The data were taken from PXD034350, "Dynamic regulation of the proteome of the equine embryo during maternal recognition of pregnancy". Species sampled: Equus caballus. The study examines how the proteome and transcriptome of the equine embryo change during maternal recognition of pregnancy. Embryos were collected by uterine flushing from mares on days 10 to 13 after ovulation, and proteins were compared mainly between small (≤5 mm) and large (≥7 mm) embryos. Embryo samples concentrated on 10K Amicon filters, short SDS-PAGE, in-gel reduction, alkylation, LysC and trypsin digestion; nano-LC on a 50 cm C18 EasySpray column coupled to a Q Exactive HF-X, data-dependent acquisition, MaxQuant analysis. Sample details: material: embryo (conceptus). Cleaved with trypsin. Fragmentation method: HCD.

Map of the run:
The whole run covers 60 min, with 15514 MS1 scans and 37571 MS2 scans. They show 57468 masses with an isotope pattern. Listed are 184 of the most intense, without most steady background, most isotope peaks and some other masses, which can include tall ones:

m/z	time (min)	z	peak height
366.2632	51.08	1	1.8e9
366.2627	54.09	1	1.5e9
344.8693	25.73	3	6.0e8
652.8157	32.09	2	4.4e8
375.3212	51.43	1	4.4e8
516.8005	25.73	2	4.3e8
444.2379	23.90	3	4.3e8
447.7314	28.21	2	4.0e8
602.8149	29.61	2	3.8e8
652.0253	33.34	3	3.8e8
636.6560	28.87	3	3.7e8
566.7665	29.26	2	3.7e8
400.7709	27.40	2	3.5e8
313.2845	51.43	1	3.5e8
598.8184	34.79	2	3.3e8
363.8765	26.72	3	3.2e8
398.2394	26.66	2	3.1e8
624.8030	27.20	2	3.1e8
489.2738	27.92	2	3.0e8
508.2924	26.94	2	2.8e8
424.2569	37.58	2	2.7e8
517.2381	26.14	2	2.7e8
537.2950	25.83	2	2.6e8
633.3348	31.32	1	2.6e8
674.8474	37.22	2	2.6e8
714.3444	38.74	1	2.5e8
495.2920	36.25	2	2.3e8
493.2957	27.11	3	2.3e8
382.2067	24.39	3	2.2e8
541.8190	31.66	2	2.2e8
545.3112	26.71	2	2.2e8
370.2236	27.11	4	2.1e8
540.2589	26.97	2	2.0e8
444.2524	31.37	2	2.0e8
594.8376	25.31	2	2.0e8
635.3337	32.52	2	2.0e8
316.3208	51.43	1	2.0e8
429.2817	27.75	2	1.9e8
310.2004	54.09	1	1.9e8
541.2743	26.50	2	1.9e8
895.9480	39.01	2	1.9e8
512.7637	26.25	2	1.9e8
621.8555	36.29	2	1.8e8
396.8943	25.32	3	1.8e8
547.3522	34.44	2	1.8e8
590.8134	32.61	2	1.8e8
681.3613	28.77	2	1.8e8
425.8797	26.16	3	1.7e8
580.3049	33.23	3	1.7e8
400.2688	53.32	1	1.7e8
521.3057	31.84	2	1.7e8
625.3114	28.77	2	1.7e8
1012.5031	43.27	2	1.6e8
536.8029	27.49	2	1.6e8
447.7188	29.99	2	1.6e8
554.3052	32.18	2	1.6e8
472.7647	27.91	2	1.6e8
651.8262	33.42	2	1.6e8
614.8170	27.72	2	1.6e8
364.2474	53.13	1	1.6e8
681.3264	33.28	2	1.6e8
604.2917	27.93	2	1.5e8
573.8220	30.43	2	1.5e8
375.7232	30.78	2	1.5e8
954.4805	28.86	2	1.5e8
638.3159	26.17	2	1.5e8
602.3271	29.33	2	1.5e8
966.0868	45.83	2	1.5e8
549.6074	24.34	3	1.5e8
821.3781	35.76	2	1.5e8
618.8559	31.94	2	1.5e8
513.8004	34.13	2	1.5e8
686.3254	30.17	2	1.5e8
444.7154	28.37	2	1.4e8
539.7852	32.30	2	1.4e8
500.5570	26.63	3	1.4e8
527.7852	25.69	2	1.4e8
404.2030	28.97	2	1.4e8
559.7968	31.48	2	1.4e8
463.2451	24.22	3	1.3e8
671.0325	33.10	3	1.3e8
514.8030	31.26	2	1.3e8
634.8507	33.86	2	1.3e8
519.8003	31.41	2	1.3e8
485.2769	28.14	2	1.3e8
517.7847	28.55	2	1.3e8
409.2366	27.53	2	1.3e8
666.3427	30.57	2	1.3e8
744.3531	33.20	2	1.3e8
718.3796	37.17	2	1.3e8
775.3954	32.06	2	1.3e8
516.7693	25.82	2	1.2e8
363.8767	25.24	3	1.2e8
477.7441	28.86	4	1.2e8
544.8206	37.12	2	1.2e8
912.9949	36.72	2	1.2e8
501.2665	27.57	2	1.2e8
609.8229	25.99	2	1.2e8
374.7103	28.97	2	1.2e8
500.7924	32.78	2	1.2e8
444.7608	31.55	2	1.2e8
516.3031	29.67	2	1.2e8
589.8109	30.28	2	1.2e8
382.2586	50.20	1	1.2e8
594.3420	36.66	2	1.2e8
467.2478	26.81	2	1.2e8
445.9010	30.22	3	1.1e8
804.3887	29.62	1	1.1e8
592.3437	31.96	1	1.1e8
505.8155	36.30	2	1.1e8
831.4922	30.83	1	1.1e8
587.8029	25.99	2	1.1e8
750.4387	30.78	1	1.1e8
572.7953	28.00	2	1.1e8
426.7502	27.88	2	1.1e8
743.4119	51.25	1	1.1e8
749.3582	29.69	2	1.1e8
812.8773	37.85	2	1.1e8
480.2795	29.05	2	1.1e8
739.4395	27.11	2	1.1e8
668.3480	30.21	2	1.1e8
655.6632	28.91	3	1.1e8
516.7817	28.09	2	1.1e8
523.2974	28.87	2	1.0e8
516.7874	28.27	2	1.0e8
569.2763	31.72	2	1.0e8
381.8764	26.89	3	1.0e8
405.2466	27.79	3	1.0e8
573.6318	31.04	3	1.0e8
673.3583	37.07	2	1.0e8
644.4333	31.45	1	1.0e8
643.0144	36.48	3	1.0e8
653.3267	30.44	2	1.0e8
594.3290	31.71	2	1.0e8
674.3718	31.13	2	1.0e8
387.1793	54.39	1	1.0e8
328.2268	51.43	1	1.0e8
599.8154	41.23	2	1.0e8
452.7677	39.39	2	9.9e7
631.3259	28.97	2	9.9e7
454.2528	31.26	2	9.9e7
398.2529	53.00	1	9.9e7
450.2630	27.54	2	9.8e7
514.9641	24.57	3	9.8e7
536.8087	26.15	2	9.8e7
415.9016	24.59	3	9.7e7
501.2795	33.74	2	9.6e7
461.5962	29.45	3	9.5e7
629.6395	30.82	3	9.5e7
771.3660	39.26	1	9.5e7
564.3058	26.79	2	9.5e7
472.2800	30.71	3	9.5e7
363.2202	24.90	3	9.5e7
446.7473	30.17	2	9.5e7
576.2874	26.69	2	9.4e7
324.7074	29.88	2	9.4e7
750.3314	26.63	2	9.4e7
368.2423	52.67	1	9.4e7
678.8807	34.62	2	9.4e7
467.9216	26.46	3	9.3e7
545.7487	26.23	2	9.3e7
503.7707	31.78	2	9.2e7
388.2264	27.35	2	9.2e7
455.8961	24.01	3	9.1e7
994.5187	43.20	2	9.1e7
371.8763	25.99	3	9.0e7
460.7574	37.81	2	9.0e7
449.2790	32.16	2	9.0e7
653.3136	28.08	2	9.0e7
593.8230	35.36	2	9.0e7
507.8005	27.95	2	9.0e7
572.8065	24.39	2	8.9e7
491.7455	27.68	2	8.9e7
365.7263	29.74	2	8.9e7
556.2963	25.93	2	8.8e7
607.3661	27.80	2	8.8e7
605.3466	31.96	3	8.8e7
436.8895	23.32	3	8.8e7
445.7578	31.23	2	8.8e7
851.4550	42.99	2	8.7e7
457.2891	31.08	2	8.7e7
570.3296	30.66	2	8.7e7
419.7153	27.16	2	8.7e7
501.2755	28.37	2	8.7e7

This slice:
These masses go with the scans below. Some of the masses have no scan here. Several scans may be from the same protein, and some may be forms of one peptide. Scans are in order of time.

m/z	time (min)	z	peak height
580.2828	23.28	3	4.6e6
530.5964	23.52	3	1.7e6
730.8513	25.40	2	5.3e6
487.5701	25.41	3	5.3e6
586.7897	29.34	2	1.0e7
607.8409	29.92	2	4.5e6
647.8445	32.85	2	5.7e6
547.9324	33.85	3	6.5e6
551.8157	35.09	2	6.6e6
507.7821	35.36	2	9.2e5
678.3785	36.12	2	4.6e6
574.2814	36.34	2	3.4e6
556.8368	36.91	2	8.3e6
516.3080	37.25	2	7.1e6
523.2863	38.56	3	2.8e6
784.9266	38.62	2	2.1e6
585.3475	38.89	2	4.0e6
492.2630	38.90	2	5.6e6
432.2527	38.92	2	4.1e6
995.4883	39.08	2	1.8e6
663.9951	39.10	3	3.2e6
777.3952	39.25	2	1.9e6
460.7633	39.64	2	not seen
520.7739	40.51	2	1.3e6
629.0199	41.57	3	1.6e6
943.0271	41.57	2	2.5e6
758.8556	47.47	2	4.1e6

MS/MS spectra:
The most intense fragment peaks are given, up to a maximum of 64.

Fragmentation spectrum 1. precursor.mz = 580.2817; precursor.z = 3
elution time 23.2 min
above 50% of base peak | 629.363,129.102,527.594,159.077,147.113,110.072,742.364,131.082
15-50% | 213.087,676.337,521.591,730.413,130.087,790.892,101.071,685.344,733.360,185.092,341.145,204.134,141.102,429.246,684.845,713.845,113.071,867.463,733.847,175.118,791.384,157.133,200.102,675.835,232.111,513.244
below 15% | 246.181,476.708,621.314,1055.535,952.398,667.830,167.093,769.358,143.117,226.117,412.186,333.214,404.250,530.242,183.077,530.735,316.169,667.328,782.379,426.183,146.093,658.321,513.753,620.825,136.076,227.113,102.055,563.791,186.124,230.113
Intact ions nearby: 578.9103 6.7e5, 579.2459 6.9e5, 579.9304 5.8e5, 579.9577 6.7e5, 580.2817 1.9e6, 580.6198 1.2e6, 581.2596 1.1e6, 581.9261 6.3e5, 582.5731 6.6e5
Proposed sequence: ASPDQNASTHTPQASVK - very strong, 99%
Matched peaks:
- Imm-Q, 101.071
- Imm-H, 110.072
- y1-18, 129.102
- y1-17, 130.087
- a2, 131.082
- y1, 147.113
- b2, 159.077
- internal-SP, 185.092
- internal-QA, 200.102
- internal-PD, 213.087
- internal-PQ, 226.117
- y2, 246.181
- y3, 333.214
- internal-PDQ, 341.145
- y4, 404.250
- y15(3+), 527.594
- y11(2+), 563.791
- y12(2+), 620.825
- y6, 629.363
- y13-18(2+), 675.835
- y13-17(2+), 676.337
- y13(2+), 684.845
- y13(2+) M+1, 685.344
- y7, 730.413
- y14-18(2+), 733.360
- y14-17(2+), 733.847
- y14(2+), 742.364
- y15-17(2+), 782.379
- y15(2+), 790.892
- y8, 867.463
- y10, 1055.535

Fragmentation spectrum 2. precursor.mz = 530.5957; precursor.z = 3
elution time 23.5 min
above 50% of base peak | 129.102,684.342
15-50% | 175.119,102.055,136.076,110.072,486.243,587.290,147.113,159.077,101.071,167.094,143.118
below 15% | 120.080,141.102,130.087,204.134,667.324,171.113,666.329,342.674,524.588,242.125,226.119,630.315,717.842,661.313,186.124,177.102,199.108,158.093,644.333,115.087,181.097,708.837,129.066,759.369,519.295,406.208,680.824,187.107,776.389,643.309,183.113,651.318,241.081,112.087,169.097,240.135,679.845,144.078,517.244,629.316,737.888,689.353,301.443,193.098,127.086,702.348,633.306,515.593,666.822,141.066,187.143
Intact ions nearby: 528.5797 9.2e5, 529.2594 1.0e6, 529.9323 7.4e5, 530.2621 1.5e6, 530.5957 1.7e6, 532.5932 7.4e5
Proposed sequence: KNYLQEEPTSSHR at M+1 - very strong, 99%
Matched peaks:
- Imm-Q, 101.071
- Imm-E, 102.055
- Imm-H, 110.072
- Imm-R-17, 112.087
- Imm-Y, 136.076
- y1-17, 158.093
- y1, 175.119
- b2-17, 226.119
- y6(2+), 342.674
- b3, 406.208
- y4, 486.243
- b4, 519.295
- prec-17(3+), 524.588
- y5, 587.290
- y6-18, 666.329
- y6, 684.342
- b6-17, 759.369
- b6, 776.389

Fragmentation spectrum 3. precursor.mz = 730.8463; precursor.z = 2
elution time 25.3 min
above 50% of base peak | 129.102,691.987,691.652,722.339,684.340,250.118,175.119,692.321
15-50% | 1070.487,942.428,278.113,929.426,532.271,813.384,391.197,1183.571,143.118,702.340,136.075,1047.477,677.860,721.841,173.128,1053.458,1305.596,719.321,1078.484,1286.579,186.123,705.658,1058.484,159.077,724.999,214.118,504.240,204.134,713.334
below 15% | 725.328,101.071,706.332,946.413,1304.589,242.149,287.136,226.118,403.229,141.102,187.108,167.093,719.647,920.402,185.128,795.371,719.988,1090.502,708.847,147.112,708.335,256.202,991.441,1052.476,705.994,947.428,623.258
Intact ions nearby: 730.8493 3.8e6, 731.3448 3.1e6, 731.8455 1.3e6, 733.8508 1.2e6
Proposed sequence: NYLQEEPTSSHR - strong, 90%
Matched peaks:
- Imm-Q, 101.071
- Imm-Y, 136.075
- y1, 175.119
- a2, 250.118
- b2, 278.113
- b3, 391.197
- y6, 684.340
- prec-18(2+), 721.841
- y7-18, 795.371
- y7, 813.384
- y8, 942.428
- y9-18, 1052.476
- y9-17, 1053.458
- y9, 1070.487
- y10, 1183.571

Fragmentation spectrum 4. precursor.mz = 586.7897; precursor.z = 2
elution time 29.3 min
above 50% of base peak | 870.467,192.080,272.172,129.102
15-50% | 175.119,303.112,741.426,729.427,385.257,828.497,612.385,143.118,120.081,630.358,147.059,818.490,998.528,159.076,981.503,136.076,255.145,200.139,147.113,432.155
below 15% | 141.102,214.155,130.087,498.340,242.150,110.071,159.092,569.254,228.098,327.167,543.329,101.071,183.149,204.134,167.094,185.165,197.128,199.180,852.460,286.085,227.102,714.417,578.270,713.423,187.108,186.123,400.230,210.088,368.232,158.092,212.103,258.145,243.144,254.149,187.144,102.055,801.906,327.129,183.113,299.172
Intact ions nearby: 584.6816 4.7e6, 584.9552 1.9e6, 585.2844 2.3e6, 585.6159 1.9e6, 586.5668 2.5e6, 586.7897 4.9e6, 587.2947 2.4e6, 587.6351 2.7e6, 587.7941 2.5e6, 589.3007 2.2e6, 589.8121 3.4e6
Proposed sequence: (+43.01)-MQEENIIPR - strong, 85%
Matched peaks:
- Imm-Q, 101.071
- Imm-E, 102.055
- a1, 147.059
- y1-17, 158.092
- y1, 175.119
- y2-17, 255.145
- y2, 272.172
- b2-17, 286.085
- b2, 303.112
- y3-17, 368.232
- y3, 385.257
- b3, 432.155
- y4, 498.340
- y5, 612.385
- y6, 741.426
- y7-18, 852.460
- y7, 870.467
- y8-17, 981.503
- y8, 998.528

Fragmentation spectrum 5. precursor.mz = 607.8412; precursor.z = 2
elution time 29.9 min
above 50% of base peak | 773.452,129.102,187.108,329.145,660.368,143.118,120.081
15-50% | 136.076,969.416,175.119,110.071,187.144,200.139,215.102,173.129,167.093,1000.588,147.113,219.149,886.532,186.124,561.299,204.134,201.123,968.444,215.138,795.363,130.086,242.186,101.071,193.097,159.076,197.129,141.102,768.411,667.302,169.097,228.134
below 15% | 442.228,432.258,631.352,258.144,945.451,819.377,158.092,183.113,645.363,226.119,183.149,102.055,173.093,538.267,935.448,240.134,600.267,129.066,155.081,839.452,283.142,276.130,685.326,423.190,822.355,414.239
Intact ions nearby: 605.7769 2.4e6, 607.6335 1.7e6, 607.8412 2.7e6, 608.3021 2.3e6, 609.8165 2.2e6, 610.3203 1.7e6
Proposed sequence: DVNILVEREK - very strong, 99%
Matched peaks:
- Imm-E, 102.055
- y1-18, 129.102
- y1-17, 130.086
- y1, 147.113
- a2, 187.108
- b2, 215.102
- y2-18, 258.144
- b3, 329.145
- y3, 432.258
- b4, 442.228
- y4, 561.299
- y5, 660.368
- y6, 773.452
- y7, 886.532
- y8, 1000.588

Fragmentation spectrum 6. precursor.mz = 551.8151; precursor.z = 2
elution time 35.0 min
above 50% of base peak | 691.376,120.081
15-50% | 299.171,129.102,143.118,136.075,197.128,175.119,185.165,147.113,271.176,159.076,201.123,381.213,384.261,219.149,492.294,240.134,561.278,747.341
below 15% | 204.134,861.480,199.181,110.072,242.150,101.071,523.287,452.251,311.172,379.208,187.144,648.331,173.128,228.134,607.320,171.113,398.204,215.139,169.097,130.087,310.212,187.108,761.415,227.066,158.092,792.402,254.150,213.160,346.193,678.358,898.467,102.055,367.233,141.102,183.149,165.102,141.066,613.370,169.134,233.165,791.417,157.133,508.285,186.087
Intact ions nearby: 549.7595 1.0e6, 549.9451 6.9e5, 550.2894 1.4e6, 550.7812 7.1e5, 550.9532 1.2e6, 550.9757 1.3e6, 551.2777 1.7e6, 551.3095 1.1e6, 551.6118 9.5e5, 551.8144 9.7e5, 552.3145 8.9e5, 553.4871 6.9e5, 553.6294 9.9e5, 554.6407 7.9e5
Proposed sequence: GALGIPAAASFK - very strong, 99%
Matched peaks:
- a2, 101.071
- Imm-F, 120.081
- y1-18, 129.102
- y1-17, 130.087
- y1, 147.113
- internal-PAA, 240.134
- b3, 242.150
- a4, 271.176
- b4, 299.171
- internal-PAAA, 311.172
- y7(2+), 346.193
- y3, 381.213
- internal-PAAAS, 398.204
- y4, 452.251
- y5, 523.287
- y7, 691.376
- y9, 861.480

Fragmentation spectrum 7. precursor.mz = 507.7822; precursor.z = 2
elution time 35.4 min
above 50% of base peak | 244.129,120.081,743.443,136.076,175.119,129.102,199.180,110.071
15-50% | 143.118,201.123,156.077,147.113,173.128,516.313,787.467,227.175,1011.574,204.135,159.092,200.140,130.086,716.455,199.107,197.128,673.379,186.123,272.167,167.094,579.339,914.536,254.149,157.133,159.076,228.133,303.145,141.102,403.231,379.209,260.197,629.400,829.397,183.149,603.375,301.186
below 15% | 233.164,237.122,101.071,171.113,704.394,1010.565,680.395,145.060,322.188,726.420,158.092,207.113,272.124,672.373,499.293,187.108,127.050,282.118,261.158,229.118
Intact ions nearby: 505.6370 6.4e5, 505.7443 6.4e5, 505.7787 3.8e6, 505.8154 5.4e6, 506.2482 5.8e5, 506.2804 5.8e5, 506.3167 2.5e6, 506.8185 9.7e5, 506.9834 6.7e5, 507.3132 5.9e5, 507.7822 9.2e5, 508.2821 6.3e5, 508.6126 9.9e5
Proposed sequence: D(+57.02)VNILVER - weak, 50%; else (+57.02)-DVNILVER - very weak, 20%
The fragments leave the site open.
Matched peaks under the best match:
- a1, 145.060
- y1-17, 158.092
- y1, 175.119
- a2, 244.129
- b2, 272.124
- y3, 403.231
- y4-17, 499.293
- y4, 516.313
- y5, 629.400
- y6-17, 726.420
- y6, 743.443

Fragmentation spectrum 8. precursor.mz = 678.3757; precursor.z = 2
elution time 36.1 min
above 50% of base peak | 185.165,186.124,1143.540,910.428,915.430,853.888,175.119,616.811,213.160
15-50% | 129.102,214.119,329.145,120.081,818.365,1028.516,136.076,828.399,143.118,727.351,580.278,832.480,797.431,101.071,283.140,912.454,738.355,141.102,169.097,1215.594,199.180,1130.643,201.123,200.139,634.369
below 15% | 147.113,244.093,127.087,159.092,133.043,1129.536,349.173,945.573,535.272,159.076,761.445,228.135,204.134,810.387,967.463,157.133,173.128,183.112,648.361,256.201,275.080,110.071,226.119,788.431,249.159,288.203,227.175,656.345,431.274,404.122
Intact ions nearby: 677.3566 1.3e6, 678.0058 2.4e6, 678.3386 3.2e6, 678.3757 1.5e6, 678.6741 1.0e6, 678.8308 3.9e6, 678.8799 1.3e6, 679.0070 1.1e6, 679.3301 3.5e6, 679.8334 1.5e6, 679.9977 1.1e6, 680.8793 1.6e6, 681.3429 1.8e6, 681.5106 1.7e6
Proposed sequence: (+57.02)-APGQLALLSVSDK - weak, 40%
Matched peaks:
- a1, 101.071
- y1-18, 129.102
- y1, 147.113
- b2, 226.119
- b3, 283.140
- y3, 349.173
- y5, 535.272
- y6, 648.361
- y7, 761.445
- y8, 832.480
- y9, 945.573
- y11, 1130.643

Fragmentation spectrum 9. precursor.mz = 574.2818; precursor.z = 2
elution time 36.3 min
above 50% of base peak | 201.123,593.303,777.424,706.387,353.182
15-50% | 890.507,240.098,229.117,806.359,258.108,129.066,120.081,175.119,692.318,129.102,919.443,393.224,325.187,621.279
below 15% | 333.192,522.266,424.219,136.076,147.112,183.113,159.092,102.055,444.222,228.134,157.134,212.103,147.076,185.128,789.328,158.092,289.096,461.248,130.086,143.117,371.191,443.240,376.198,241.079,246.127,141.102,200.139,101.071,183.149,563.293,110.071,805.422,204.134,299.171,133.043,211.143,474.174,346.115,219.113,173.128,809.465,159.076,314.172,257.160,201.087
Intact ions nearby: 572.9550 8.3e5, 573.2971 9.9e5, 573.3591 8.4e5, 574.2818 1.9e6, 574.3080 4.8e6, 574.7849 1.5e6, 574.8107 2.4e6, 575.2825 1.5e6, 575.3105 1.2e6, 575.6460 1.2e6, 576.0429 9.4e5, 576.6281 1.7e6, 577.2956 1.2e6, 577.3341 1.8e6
Proposed sequence: DLLNAC(+57.02)QWK - very strong, 99%
Matched peaks:
- Imm-Q, 101.071
- y1-18, 129.102
- y1-17, 130.086
- Imm-C(cam), 133.043
- y1, 147.112
- Imm-W, 159.092
- a2, 201.123
- b2, 229.117
- internal-LNA, 299.171
- y2, 333.192
- internal-NAC(+57.02), 346.115
- y3-18, 443.240
- y3-17, 444.222
- y3, 461.248
- internal-NAC(+57.02)Q, 474.174
- y4, 621.279
- y5, 692.318
- y6-17, 789.328
- y6, 806.359
- y7, 919.443
Further peaks fit a co-eluting peptide: EQLAIAEFAR/2 at m/z 574.31, with y1 175.119, b2 258.108, b3 371.191, y3 393.224, y4 522.266, y5 593.303, y6 706.387, y7 777.424, y8 890.507

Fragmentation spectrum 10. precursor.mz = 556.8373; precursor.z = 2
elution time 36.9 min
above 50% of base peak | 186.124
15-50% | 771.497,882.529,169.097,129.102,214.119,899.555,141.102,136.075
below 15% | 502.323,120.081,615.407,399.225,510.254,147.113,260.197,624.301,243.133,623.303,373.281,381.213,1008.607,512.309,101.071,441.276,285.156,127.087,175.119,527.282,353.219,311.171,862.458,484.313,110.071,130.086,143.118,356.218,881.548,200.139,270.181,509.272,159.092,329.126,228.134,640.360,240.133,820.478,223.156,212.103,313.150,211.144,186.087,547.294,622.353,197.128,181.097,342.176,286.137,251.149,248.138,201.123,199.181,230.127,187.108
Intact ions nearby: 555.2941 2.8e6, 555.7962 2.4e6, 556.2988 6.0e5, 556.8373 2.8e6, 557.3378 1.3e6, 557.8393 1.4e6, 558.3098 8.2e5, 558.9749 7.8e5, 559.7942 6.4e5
Proposed sequence: NVQGVIEILK - very strong, 99%
Matched peaks:
- Imm-Q, 101.071
- y1-18, 129.102
- y1-17, 130.086
- y1, 147.113
- internal-QG, 186.087
- a2, 186.124
- internal-VQ-28, 200.139
- b2, 214.119
- internal-VQ, 228.134
- internal-IE, 243.133
- y2, 260.197
- internal-GVI, 270.181
- internal-VQG, 285.156
- b3, 342.176
- internal-IEI, 356.218
- y3, 373.281
- internal-GVIE, 399.225
- y8-18(2+), 441.276
- y4-18, 484.313
- y4, 502.323
- y5, 615.407
- y7, 771.497
- y8-18, 881.548
- y8-17, 882.529
- y8, 899.555

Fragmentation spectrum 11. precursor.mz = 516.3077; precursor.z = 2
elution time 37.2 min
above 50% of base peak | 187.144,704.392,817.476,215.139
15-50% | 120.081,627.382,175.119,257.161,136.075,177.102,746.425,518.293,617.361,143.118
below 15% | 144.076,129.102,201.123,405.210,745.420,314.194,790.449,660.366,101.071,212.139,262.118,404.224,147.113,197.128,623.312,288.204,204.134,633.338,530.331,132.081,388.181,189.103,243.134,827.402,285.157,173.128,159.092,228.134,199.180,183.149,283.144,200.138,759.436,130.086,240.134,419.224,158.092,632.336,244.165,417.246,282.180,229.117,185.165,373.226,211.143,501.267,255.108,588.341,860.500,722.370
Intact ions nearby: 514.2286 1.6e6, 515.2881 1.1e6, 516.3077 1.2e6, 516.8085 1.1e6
Proposed sequence: TLISVLTER - very strong, 99%
Matched peaks:
- y1-17, 158.092
- internal-IS-28, 173.128
- y1, 175.119
- a2, 187.144
- b2-18, 197.128
- internal-IS, 201.123
- b2, 215.139
- y3-17, 388.181
- y3, 405.210
- y4-17, 501.267
- y4, 518.293
- y5, 617.361
- y6, 704.392
- y7, 817.476

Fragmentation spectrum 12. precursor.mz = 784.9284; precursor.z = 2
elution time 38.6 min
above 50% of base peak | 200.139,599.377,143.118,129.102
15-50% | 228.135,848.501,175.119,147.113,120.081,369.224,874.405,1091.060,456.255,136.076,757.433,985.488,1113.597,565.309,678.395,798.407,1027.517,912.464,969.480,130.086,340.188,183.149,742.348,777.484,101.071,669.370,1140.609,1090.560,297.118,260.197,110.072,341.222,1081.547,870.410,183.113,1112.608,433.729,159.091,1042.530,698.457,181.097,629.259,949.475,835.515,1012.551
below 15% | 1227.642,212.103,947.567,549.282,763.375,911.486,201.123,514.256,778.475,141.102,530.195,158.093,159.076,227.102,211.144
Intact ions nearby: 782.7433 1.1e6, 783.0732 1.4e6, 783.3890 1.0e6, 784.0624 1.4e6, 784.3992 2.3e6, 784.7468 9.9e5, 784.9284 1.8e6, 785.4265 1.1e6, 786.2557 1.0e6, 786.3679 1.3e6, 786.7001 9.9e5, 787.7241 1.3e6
Proposed sequence: NLLDNYHVPELIK at M+1 - very strong, 99%
Matched peaks:
- Imm-H, 110.072
- y1-18, 129.102
- y1-17, 130.086
- Imm-Y, 136.076
- y1, 147.113
- a2, 200.139
- b2, 228.135
- y2, 260.197
- internal-PEL, 340.188
- b3, 341.222
- y5, 599.377
- y7, 835.515
- b7, 870.410
- b8, 969.480
- y9, 1112.608
- y10, 1227.642

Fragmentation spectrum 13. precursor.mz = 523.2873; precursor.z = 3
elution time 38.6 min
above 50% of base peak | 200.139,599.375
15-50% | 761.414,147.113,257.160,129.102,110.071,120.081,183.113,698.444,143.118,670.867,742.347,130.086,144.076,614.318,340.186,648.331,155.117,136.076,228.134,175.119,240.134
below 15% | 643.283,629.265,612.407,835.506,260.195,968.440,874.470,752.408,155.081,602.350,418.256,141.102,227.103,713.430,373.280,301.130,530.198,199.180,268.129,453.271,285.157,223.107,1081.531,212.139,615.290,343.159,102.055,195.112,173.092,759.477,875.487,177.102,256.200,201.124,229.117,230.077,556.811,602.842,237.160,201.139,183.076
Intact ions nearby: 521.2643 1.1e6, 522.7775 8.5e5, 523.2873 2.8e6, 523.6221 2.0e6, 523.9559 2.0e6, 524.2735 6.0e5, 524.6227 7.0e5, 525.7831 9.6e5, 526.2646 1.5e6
Proposed sequence: NLLDNYHVPELIK - very strong, 99%
Matched peaks:
- Imm-E, 102.055
- Imm-H, 110.071
- y1-18, 129.102
- y1-17, 130.086
- Imm-Y, 136.076
- y1, 147.113
- a2, 200.139
- b2, 228.134
- y2, 260.195
- internal-PEL, 340.186
- internal-LDN, 343.159
- y3, 373.280
- y7(2+), 418.256
- internal-PELI, 453.271
- internal-DNYH, 530.198
- y9(2+), 556.811
- y5, 599.375
- y10(2+), 614.318
- y11(2+), 670.867
- y6, 698.444
- y7, 835.506

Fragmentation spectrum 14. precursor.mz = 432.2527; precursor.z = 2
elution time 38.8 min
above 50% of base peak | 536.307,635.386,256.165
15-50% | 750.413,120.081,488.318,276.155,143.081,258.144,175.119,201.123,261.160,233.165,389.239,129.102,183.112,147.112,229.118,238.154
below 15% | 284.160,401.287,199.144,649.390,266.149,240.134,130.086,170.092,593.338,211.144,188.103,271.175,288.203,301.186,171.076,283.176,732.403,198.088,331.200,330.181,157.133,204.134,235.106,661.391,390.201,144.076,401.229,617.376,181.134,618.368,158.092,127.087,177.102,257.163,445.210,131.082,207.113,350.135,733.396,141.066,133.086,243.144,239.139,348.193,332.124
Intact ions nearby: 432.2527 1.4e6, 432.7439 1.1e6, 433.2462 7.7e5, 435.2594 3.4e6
Proposed sequence: LDFSLIR - very strong, 99%
Matched peaks:
- Imm-F, 120.081
- y1-17, 158.092
- y1, 175.119
- a2, 201.123
- b2, 229.118
- y2-17, 271.175
- y2, 288.203
- internal-DFS-18, 332.124
- a3, 348.193
- internal-DFS, 350.135
- y3, 401.287
- b4-18, 445.210
- y4, 488.318
- y5-18, 617.376
- y5, 635.386
- y6-18, 732.403
- y6, 750.413

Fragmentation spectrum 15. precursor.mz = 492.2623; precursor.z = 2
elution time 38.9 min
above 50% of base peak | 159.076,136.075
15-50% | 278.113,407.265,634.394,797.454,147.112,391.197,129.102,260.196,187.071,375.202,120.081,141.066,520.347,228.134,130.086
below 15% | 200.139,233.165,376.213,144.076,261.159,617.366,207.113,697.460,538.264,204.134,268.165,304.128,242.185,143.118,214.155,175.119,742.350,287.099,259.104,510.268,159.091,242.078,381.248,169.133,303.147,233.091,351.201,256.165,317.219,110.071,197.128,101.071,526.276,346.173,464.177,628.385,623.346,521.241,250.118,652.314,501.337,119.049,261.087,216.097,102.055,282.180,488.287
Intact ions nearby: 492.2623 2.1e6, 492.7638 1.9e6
Proposed sequence: DAYNIFLK - very strong, 99%
Matched peaks:
- Imm-F, 120.081
- y1-18, 129.102
- y1-17, 130.086
- Imm-Y, 136.075
- y1, 147.112
- a2, 159.076
- b2, 187.071
- internal-NI-28, 200.139
- internal-NI, 228.134
- internal-IF-28, 233.165
- y2-18, 242.185
- internal-YN-28, 250.118
- y2, 260.196
- internal-IF, 261.159
- internal-YN, 278.113
- internal-NIF, 375.202
- internal-YNI, 391.197
- y3, 407.265
- b4, 464.177
- internal-NIFL, 488.287
- y4, 520.347
- internal-YNIF, 538.264
- y5-17, 617.366
- y5, 634.394
- y6, 797.454

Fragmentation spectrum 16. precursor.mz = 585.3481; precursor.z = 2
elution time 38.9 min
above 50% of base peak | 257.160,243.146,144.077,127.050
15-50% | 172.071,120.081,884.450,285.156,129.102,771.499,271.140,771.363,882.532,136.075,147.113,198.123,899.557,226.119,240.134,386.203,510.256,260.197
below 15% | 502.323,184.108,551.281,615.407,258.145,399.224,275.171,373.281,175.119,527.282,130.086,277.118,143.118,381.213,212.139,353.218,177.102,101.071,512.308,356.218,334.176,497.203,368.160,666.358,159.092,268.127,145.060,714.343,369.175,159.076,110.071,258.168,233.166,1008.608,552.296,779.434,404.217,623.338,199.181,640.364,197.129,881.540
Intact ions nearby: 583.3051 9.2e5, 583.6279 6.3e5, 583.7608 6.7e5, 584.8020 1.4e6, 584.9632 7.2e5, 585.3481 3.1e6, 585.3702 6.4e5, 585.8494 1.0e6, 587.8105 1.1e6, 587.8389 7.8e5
Against scan 10, this peptide measures about 57.02 Da heavier. Recurring here: scan 10's y1, y2, y3, y4, y5, y7 and y8. Shifted by that mass: that scan's b2 to 271.140.
Proposed sequence: (+57.02)-NVQGVIEILK - strong, 90%
Matched peaks:
- Imm-Q, 101.071
- y1-18, 129.102
- y1-17, 130.086
- a1, 144.077
- y1, 147.113
- b1, 172.071
- a2, 243.146
- y2, 260.197
- b2, 271.140
- internal-VQG, 285.156
- internal-IEI, 356.218
- y3, 373.281
- internal-GVIE, 399.224
- y4, 502.323
- y5, 615.407
- y7, 771.499
- y8-18, 881.540
- y8-17, 882.532
- y8, 899.557

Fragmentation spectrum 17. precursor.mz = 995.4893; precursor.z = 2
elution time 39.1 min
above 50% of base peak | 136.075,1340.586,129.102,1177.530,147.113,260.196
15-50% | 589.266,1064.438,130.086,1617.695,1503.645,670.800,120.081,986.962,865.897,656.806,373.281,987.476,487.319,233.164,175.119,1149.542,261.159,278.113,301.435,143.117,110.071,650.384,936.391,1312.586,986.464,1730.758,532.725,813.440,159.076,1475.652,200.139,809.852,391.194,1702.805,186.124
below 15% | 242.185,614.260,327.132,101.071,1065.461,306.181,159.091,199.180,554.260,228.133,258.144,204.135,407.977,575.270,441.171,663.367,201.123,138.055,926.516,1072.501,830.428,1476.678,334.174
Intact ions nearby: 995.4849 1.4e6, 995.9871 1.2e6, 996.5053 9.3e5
Proposed sequence: LFEC(+57.02)DRDQLYYNLLK - very strong, 99%
Matched peaks:
- Imm-Q, 101.071
- Imm-F, 120.081
- y1-18, 129.102
- y1-17, 130.086
- Imm-Y, 136.075
- y1, 147.113
- internal-NL-28, 200.139
- internal-NL, 228.133
- a2, 233.164
- y2-18, 242.185
- y2, 260.196
- b2, 261.159
- internal-YN, 278.113
- internal-YY, 327.132
- y3, 373.281
- internal-YNL, 391.194
- y4, 487.319
- b8(2+), 532.725
- internal-LYYN, 554.260
- b9(2+), 589.266
- y5, 650.384
- y10(2+), 663.367
- b10(2+), 670.800
- y6, 813.440
- b13(2+), 865.897
- y7, 926.516
- b7, 936.391
- prec-17(2+), 986.962
- b8, 1064.438
- b9, 1177.530
- a10, 1312.586
- b10, 1340.586
- a11, 1475.652
- b11, 1503.645
- b12, 1617.695
- b13, 1730.758

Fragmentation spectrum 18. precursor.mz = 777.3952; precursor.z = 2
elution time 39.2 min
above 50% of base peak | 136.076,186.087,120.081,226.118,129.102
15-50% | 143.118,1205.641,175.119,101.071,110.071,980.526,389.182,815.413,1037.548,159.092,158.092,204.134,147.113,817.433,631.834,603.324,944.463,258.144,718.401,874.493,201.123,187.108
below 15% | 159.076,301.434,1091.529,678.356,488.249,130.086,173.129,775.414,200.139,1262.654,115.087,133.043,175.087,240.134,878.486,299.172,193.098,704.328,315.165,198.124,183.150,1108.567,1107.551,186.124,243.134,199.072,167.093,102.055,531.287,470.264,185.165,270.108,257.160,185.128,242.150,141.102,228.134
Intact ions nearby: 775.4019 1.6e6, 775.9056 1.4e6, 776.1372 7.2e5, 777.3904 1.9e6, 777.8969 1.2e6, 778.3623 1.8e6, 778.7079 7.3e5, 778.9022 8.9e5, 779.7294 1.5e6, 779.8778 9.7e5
Proposed sequence: AGYPQYVSEILE(+57.02)K - very weak, 25%; else (+57.02)-AGYPQYVSEILEK - very weak, 25%; else AGYPQYVSE(+57.02)ILEK - very weak, 20%
The fragments leave the site open.
Matched peaks under the best match:
- a2, 101.071
- Imm-E, 102.055
- y1-18, 129.102
- y1-17, 130.086
- Imm-Y, 136.076
- y1, 147.113
- y2-18, 315.165
- b4, 389.182
- internal-PQYV, 488.249
- y10(2+), 631.834
- internal-PQYVSE, 704.328
- y6, 775.414
- y7, 874.493
- y8, 1037.548
- y10, 1262.654

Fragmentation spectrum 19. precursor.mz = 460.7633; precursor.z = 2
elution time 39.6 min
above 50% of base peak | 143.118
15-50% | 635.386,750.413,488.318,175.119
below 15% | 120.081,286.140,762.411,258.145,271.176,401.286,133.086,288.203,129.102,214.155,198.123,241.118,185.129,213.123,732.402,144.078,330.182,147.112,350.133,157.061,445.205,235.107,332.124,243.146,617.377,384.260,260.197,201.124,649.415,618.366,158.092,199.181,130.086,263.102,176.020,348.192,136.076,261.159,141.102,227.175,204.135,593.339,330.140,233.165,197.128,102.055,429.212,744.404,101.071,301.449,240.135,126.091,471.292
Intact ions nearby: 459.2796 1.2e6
Against scan 14, the neutral mass is about 57.02 Da heavier. Shared peaks include that scan's y1, y2, y3, y4, y5 and y6. Moved by the same mass: scan 14's b2 to 286.140.
Proposed sequence: (+57.02)-LDFSLIR - strong, 85%
Matched peaks:
- Imm-F, 120.081
- a1, 143.118
- y1-17, 158.092
- y1, 175.119
- internal-LI-28, 199.181
- internal-SL, 201.124
- internal-LI, 227.175
- internal-FS, 235.107
- a2, 258.145
- internal-DF, 263.102
- y2-17, 271.176
- b2, 286.140
- y2, 288.203
- internal-FSL-18, 330.182
- internal-DFS-18, 332.124
- internal-FSL, 348.192
- internal-DFS, 350.133
- y3-17, 384.260
- y3, 401.286
- y4-17, 471.292
- y4, 488.318
- y5-18, 617.377
- y5, 635.386
- y6-18, 732.402
- y6, 750.413

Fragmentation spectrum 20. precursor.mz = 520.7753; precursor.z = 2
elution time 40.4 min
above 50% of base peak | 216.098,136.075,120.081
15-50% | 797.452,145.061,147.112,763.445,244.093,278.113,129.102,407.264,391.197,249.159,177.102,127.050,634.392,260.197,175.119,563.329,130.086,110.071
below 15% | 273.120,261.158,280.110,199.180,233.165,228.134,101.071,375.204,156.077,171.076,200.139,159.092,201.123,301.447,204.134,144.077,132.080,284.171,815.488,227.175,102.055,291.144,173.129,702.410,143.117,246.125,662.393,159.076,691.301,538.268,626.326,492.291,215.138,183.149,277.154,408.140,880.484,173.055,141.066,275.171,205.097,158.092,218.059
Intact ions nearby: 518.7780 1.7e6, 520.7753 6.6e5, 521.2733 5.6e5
Against scan 15, this peptide measures about 57.03 Da heavier. Shared peaks include scan 15's y1, y2, y3, y5 and y6. Moved by the same mass: that scan's b2 to 244.093.
Proposed sequence: (+57.02)-DAYNIFLK - weak, 60%; else D(+57.02)AYNIFLK - very weak, 25%
The fragments leave the site open.
Matched peaks under the best match:
- Imm-F, 120.081
- y1-18, 129.102
- y1-17, 130.086
- Imm-Y, 136.075
- a1, 145.061
- y1, 147.112
- b1, 173.055
- internal-NI-28, 200.139
- a2, 216.098
- internal-NI, 228.134
- internal-IF-28, 233.165
- b2, 244.093
- y2, 260.197
- internal-IF, 261.158
- internal-YN, 278.113
- internal-NIF, 375.204
- internal-YNI, 391.197
- y3, 407.264
- internal-YNIF, 538.268
- y5, 634.392
- y6, 797.452

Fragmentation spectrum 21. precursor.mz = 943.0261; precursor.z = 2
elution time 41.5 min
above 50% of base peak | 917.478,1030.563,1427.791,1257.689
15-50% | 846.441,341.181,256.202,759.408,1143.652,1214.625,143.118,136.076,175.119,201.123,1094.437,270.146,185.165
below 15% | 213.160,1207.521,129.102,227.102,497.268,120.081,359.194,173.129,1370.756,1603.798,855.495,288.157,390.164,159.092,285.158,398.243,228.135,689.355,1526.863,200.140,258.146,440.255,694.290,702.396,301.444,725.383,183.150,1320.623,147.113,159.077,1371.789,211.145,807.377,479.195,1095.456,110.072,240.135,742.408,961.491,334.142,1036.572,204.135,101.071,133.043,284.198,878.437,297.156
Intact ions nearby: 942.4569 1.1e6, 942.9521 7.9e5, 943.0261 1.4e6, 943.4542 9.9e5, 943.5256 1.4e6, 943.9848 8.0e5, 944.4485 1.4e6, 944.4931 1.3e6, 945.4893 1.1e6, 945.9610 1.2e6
Proposed sequence: SLSAVGLNLIASGGTANALR - very strong, 99%
Matched peaks:
- internal-SA, 159.077
- a2, 173.129
- y1, 175.119
- internal-LN-28, 200.140
- b2, 201.123
- internal-LN, 228.135
- internal-SAV-18, 240.135
- internal-SAV, 258.146
- b3-18, 270.146
- internal-GLN, 285.158
- b3, 288.157
- b4-18, 341.181
- b4, 359.194
- b5-18, 440.255
- b6-18, 497.268
- y7, 702.396
- b8-17, 725.383
- b8, 742.408
- y8, 759.408
- y9, 846.441
- b9, 855.495
- y10, 917.478
- y11, 1030.563
- y12, 1143.652
- y13, 1257.689
- y15, 1427.791
- y16, 1526.863

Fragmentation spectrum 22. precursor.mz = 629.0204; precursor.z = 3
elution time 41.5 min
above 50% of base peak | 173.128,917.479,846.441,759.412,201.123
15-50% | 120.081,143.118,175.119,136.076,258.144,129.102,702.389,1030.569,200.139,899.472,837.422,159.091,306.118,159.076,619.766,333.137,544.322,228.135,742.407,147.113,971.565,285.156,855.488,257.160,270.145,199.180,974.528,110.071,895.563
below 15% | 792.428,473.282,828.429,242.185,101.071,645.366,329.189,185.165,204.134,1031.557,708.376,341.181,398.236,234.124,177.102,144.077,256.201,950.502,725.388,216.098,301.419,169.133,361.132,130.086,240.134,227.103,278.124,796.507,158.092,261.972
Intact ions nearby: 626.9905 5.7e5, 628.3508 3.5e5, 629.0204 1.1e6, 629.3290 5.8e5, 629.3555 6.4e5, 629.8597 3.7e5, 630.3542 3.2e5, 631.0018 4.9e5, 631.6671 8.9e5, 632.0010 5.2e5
Same neutral mass as scan 21, at another charge and at about the same time. Shared peaks include scan 21's b8, b9, y1, y7, y8, y9, y10 and y11.
Proposed sequence: SLSAVGLNLIASGGTANALR - very strong, 99%
Matched peaks:
- y1-17, 158.092
- internal-SA, 159.076
- a2, 173.128
- y1, 175.119
- internal-LN-28, 200.139
- b2, 201.123
- internal-ASG, 216.098
- internal-LN, 228.135
- internal-SAV-18, 240.134
- internal-SAV, 258.144
- b3-18, 270.145
- internal-GLN, 285.156
- b4-18, 341.181
- internal-GLNL, 398.236
- y4, 473.282
- y5, 544.322
- y6, 645.366
- y7, 702.389
- b8-17, 725.388
- b8, 742.407
- y8, 759.412
- y9-18, 828.429
- y9, 846.441
- b9, 855.488
- y10-18, 899.472
- y10, 917.479
- y11, 1030.569

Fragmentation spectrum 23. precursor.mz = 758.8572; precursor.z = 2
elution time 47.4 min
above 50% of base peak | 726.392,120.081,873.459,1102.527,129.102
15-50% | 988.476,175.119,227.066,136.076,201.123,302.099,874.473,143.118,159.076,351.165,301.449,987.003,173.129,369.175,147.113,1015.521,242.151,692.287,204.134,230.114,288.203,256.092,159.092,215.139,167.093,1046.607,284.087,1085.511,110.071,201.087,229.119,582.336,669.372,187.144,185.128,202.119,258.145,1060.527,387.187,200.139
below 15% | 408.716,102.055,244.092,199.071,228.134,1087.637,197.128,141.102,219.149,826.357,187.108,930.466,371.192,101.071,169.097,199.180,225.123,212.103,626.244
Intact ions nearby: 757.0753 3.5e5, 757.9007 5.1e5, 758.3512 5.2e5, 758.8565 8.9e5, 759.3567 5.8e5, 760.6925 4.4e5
Proposed sequence: EDGLNDFGSFFLR - very strong, 99%
Matched peaks:
- a1, 102.055
- Imm-F, 120.081
- y1, 175.119
- b2-18, 227.066
- b3-18, 284.087
- y2, 288.203
- b3, 302.099
- y4, 582.336
- b6-18, 626.244
- y5, 669.372
- y6, 726.392
- y7, 873.459
- y8, 988.476
- y9-17, 1085.511
- y9, 1102.527

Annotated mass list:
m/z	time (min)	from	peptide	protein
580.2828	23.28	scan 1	ASPDQNASTHTPQASVK	CLINT1
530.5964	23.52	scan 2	KNYLQEEPTSSHR at M+1	LRPPRC
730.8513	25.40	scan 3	NYLQEEPTSSHR	LRPPRC
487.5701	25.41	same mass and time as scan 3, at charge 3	NYLQEEPTSSHR	LRPPRC
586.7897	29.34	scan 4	(+43.01)-MQEENIIPR	LRPPRC
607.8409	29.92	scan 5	DVNILVEREK	LRPPRC
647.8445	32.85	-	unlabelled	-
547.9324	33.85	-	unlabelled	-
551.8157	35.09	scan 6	GALGIPAAASFK	ATIC
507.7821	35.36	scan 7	D(+57.02)VNILVER (only a guess)	LRPPRC, if the peptide is right
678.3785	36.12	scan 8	(+57.02)-APGQLALLSVSDK (only a guess)	ATIC, if the peptide is right
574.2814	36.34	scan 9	DLLNAC(+57.02)QWK	LRPPRC
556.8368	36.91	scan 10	NVQGVIEILK	LRPPRC
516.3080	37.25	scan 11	TLISVLTER	ANXA3
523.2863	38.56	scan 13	NLLDNYHVPELIK	LRPPRC
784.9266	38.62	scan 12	NLLDNYHVPELIK at M+1	LRPPRC
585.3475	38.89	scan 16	(+57.02)-NVQGVIEILK	LRPPRC
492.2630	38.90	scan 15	DAYNIFLK	LRPPRC
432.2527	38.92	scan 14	LDFSLIR	ATIC
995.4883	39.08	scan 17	LFEC(+57.02)DRDQLYYNLLK	LRPPRC
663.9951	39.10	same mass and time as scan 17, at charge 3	LFEC(+57.02)DRDQLYYNLLK	LRPPRC
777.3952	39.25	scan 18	AGYPQYVSEILE(+57.02)K (only a guess)	LRPPRC, if the peptide is right
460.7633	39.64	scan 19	(+57.02)-LDFSLIR	ATIC
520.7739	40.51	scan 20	(+57.02)-DAYNIFLK (site uncertain)	LRPPRC
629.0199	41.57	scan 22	SLSAVGLNLIASGGTANALR	ATIC
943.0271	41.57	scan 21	SLSAVGLNLIASGGTANALR	ATIC
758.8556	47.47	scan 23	EDGLNDFGSFFLR	LRPPRC

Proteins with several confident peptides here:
- Scans 2, 3, 4, 5, 9, 10, 12, 13, 15, 16, 17, 20 and 23: 10 peptides of Leucine-rich PPR motif-containing protein, mitochondrial (LRPPRC, A0A9L0T6V8). These scans cover residues 66-78, 367-379, 455-464, 629-651, 950-964, 982-990, 1038-1046 and 1050-1057 of its 1369 residues. Scans 7 and 18 may belong here too.
- Scans 6, 14, 19, 21 and 22: 3 peptides of Bifunctional purine biosynthesis protein ATIC (ATIC, F7C555). These scans cover residues 23-42, 91-97 and 255-266 of its 618 residues. Scan 8 may belong here too.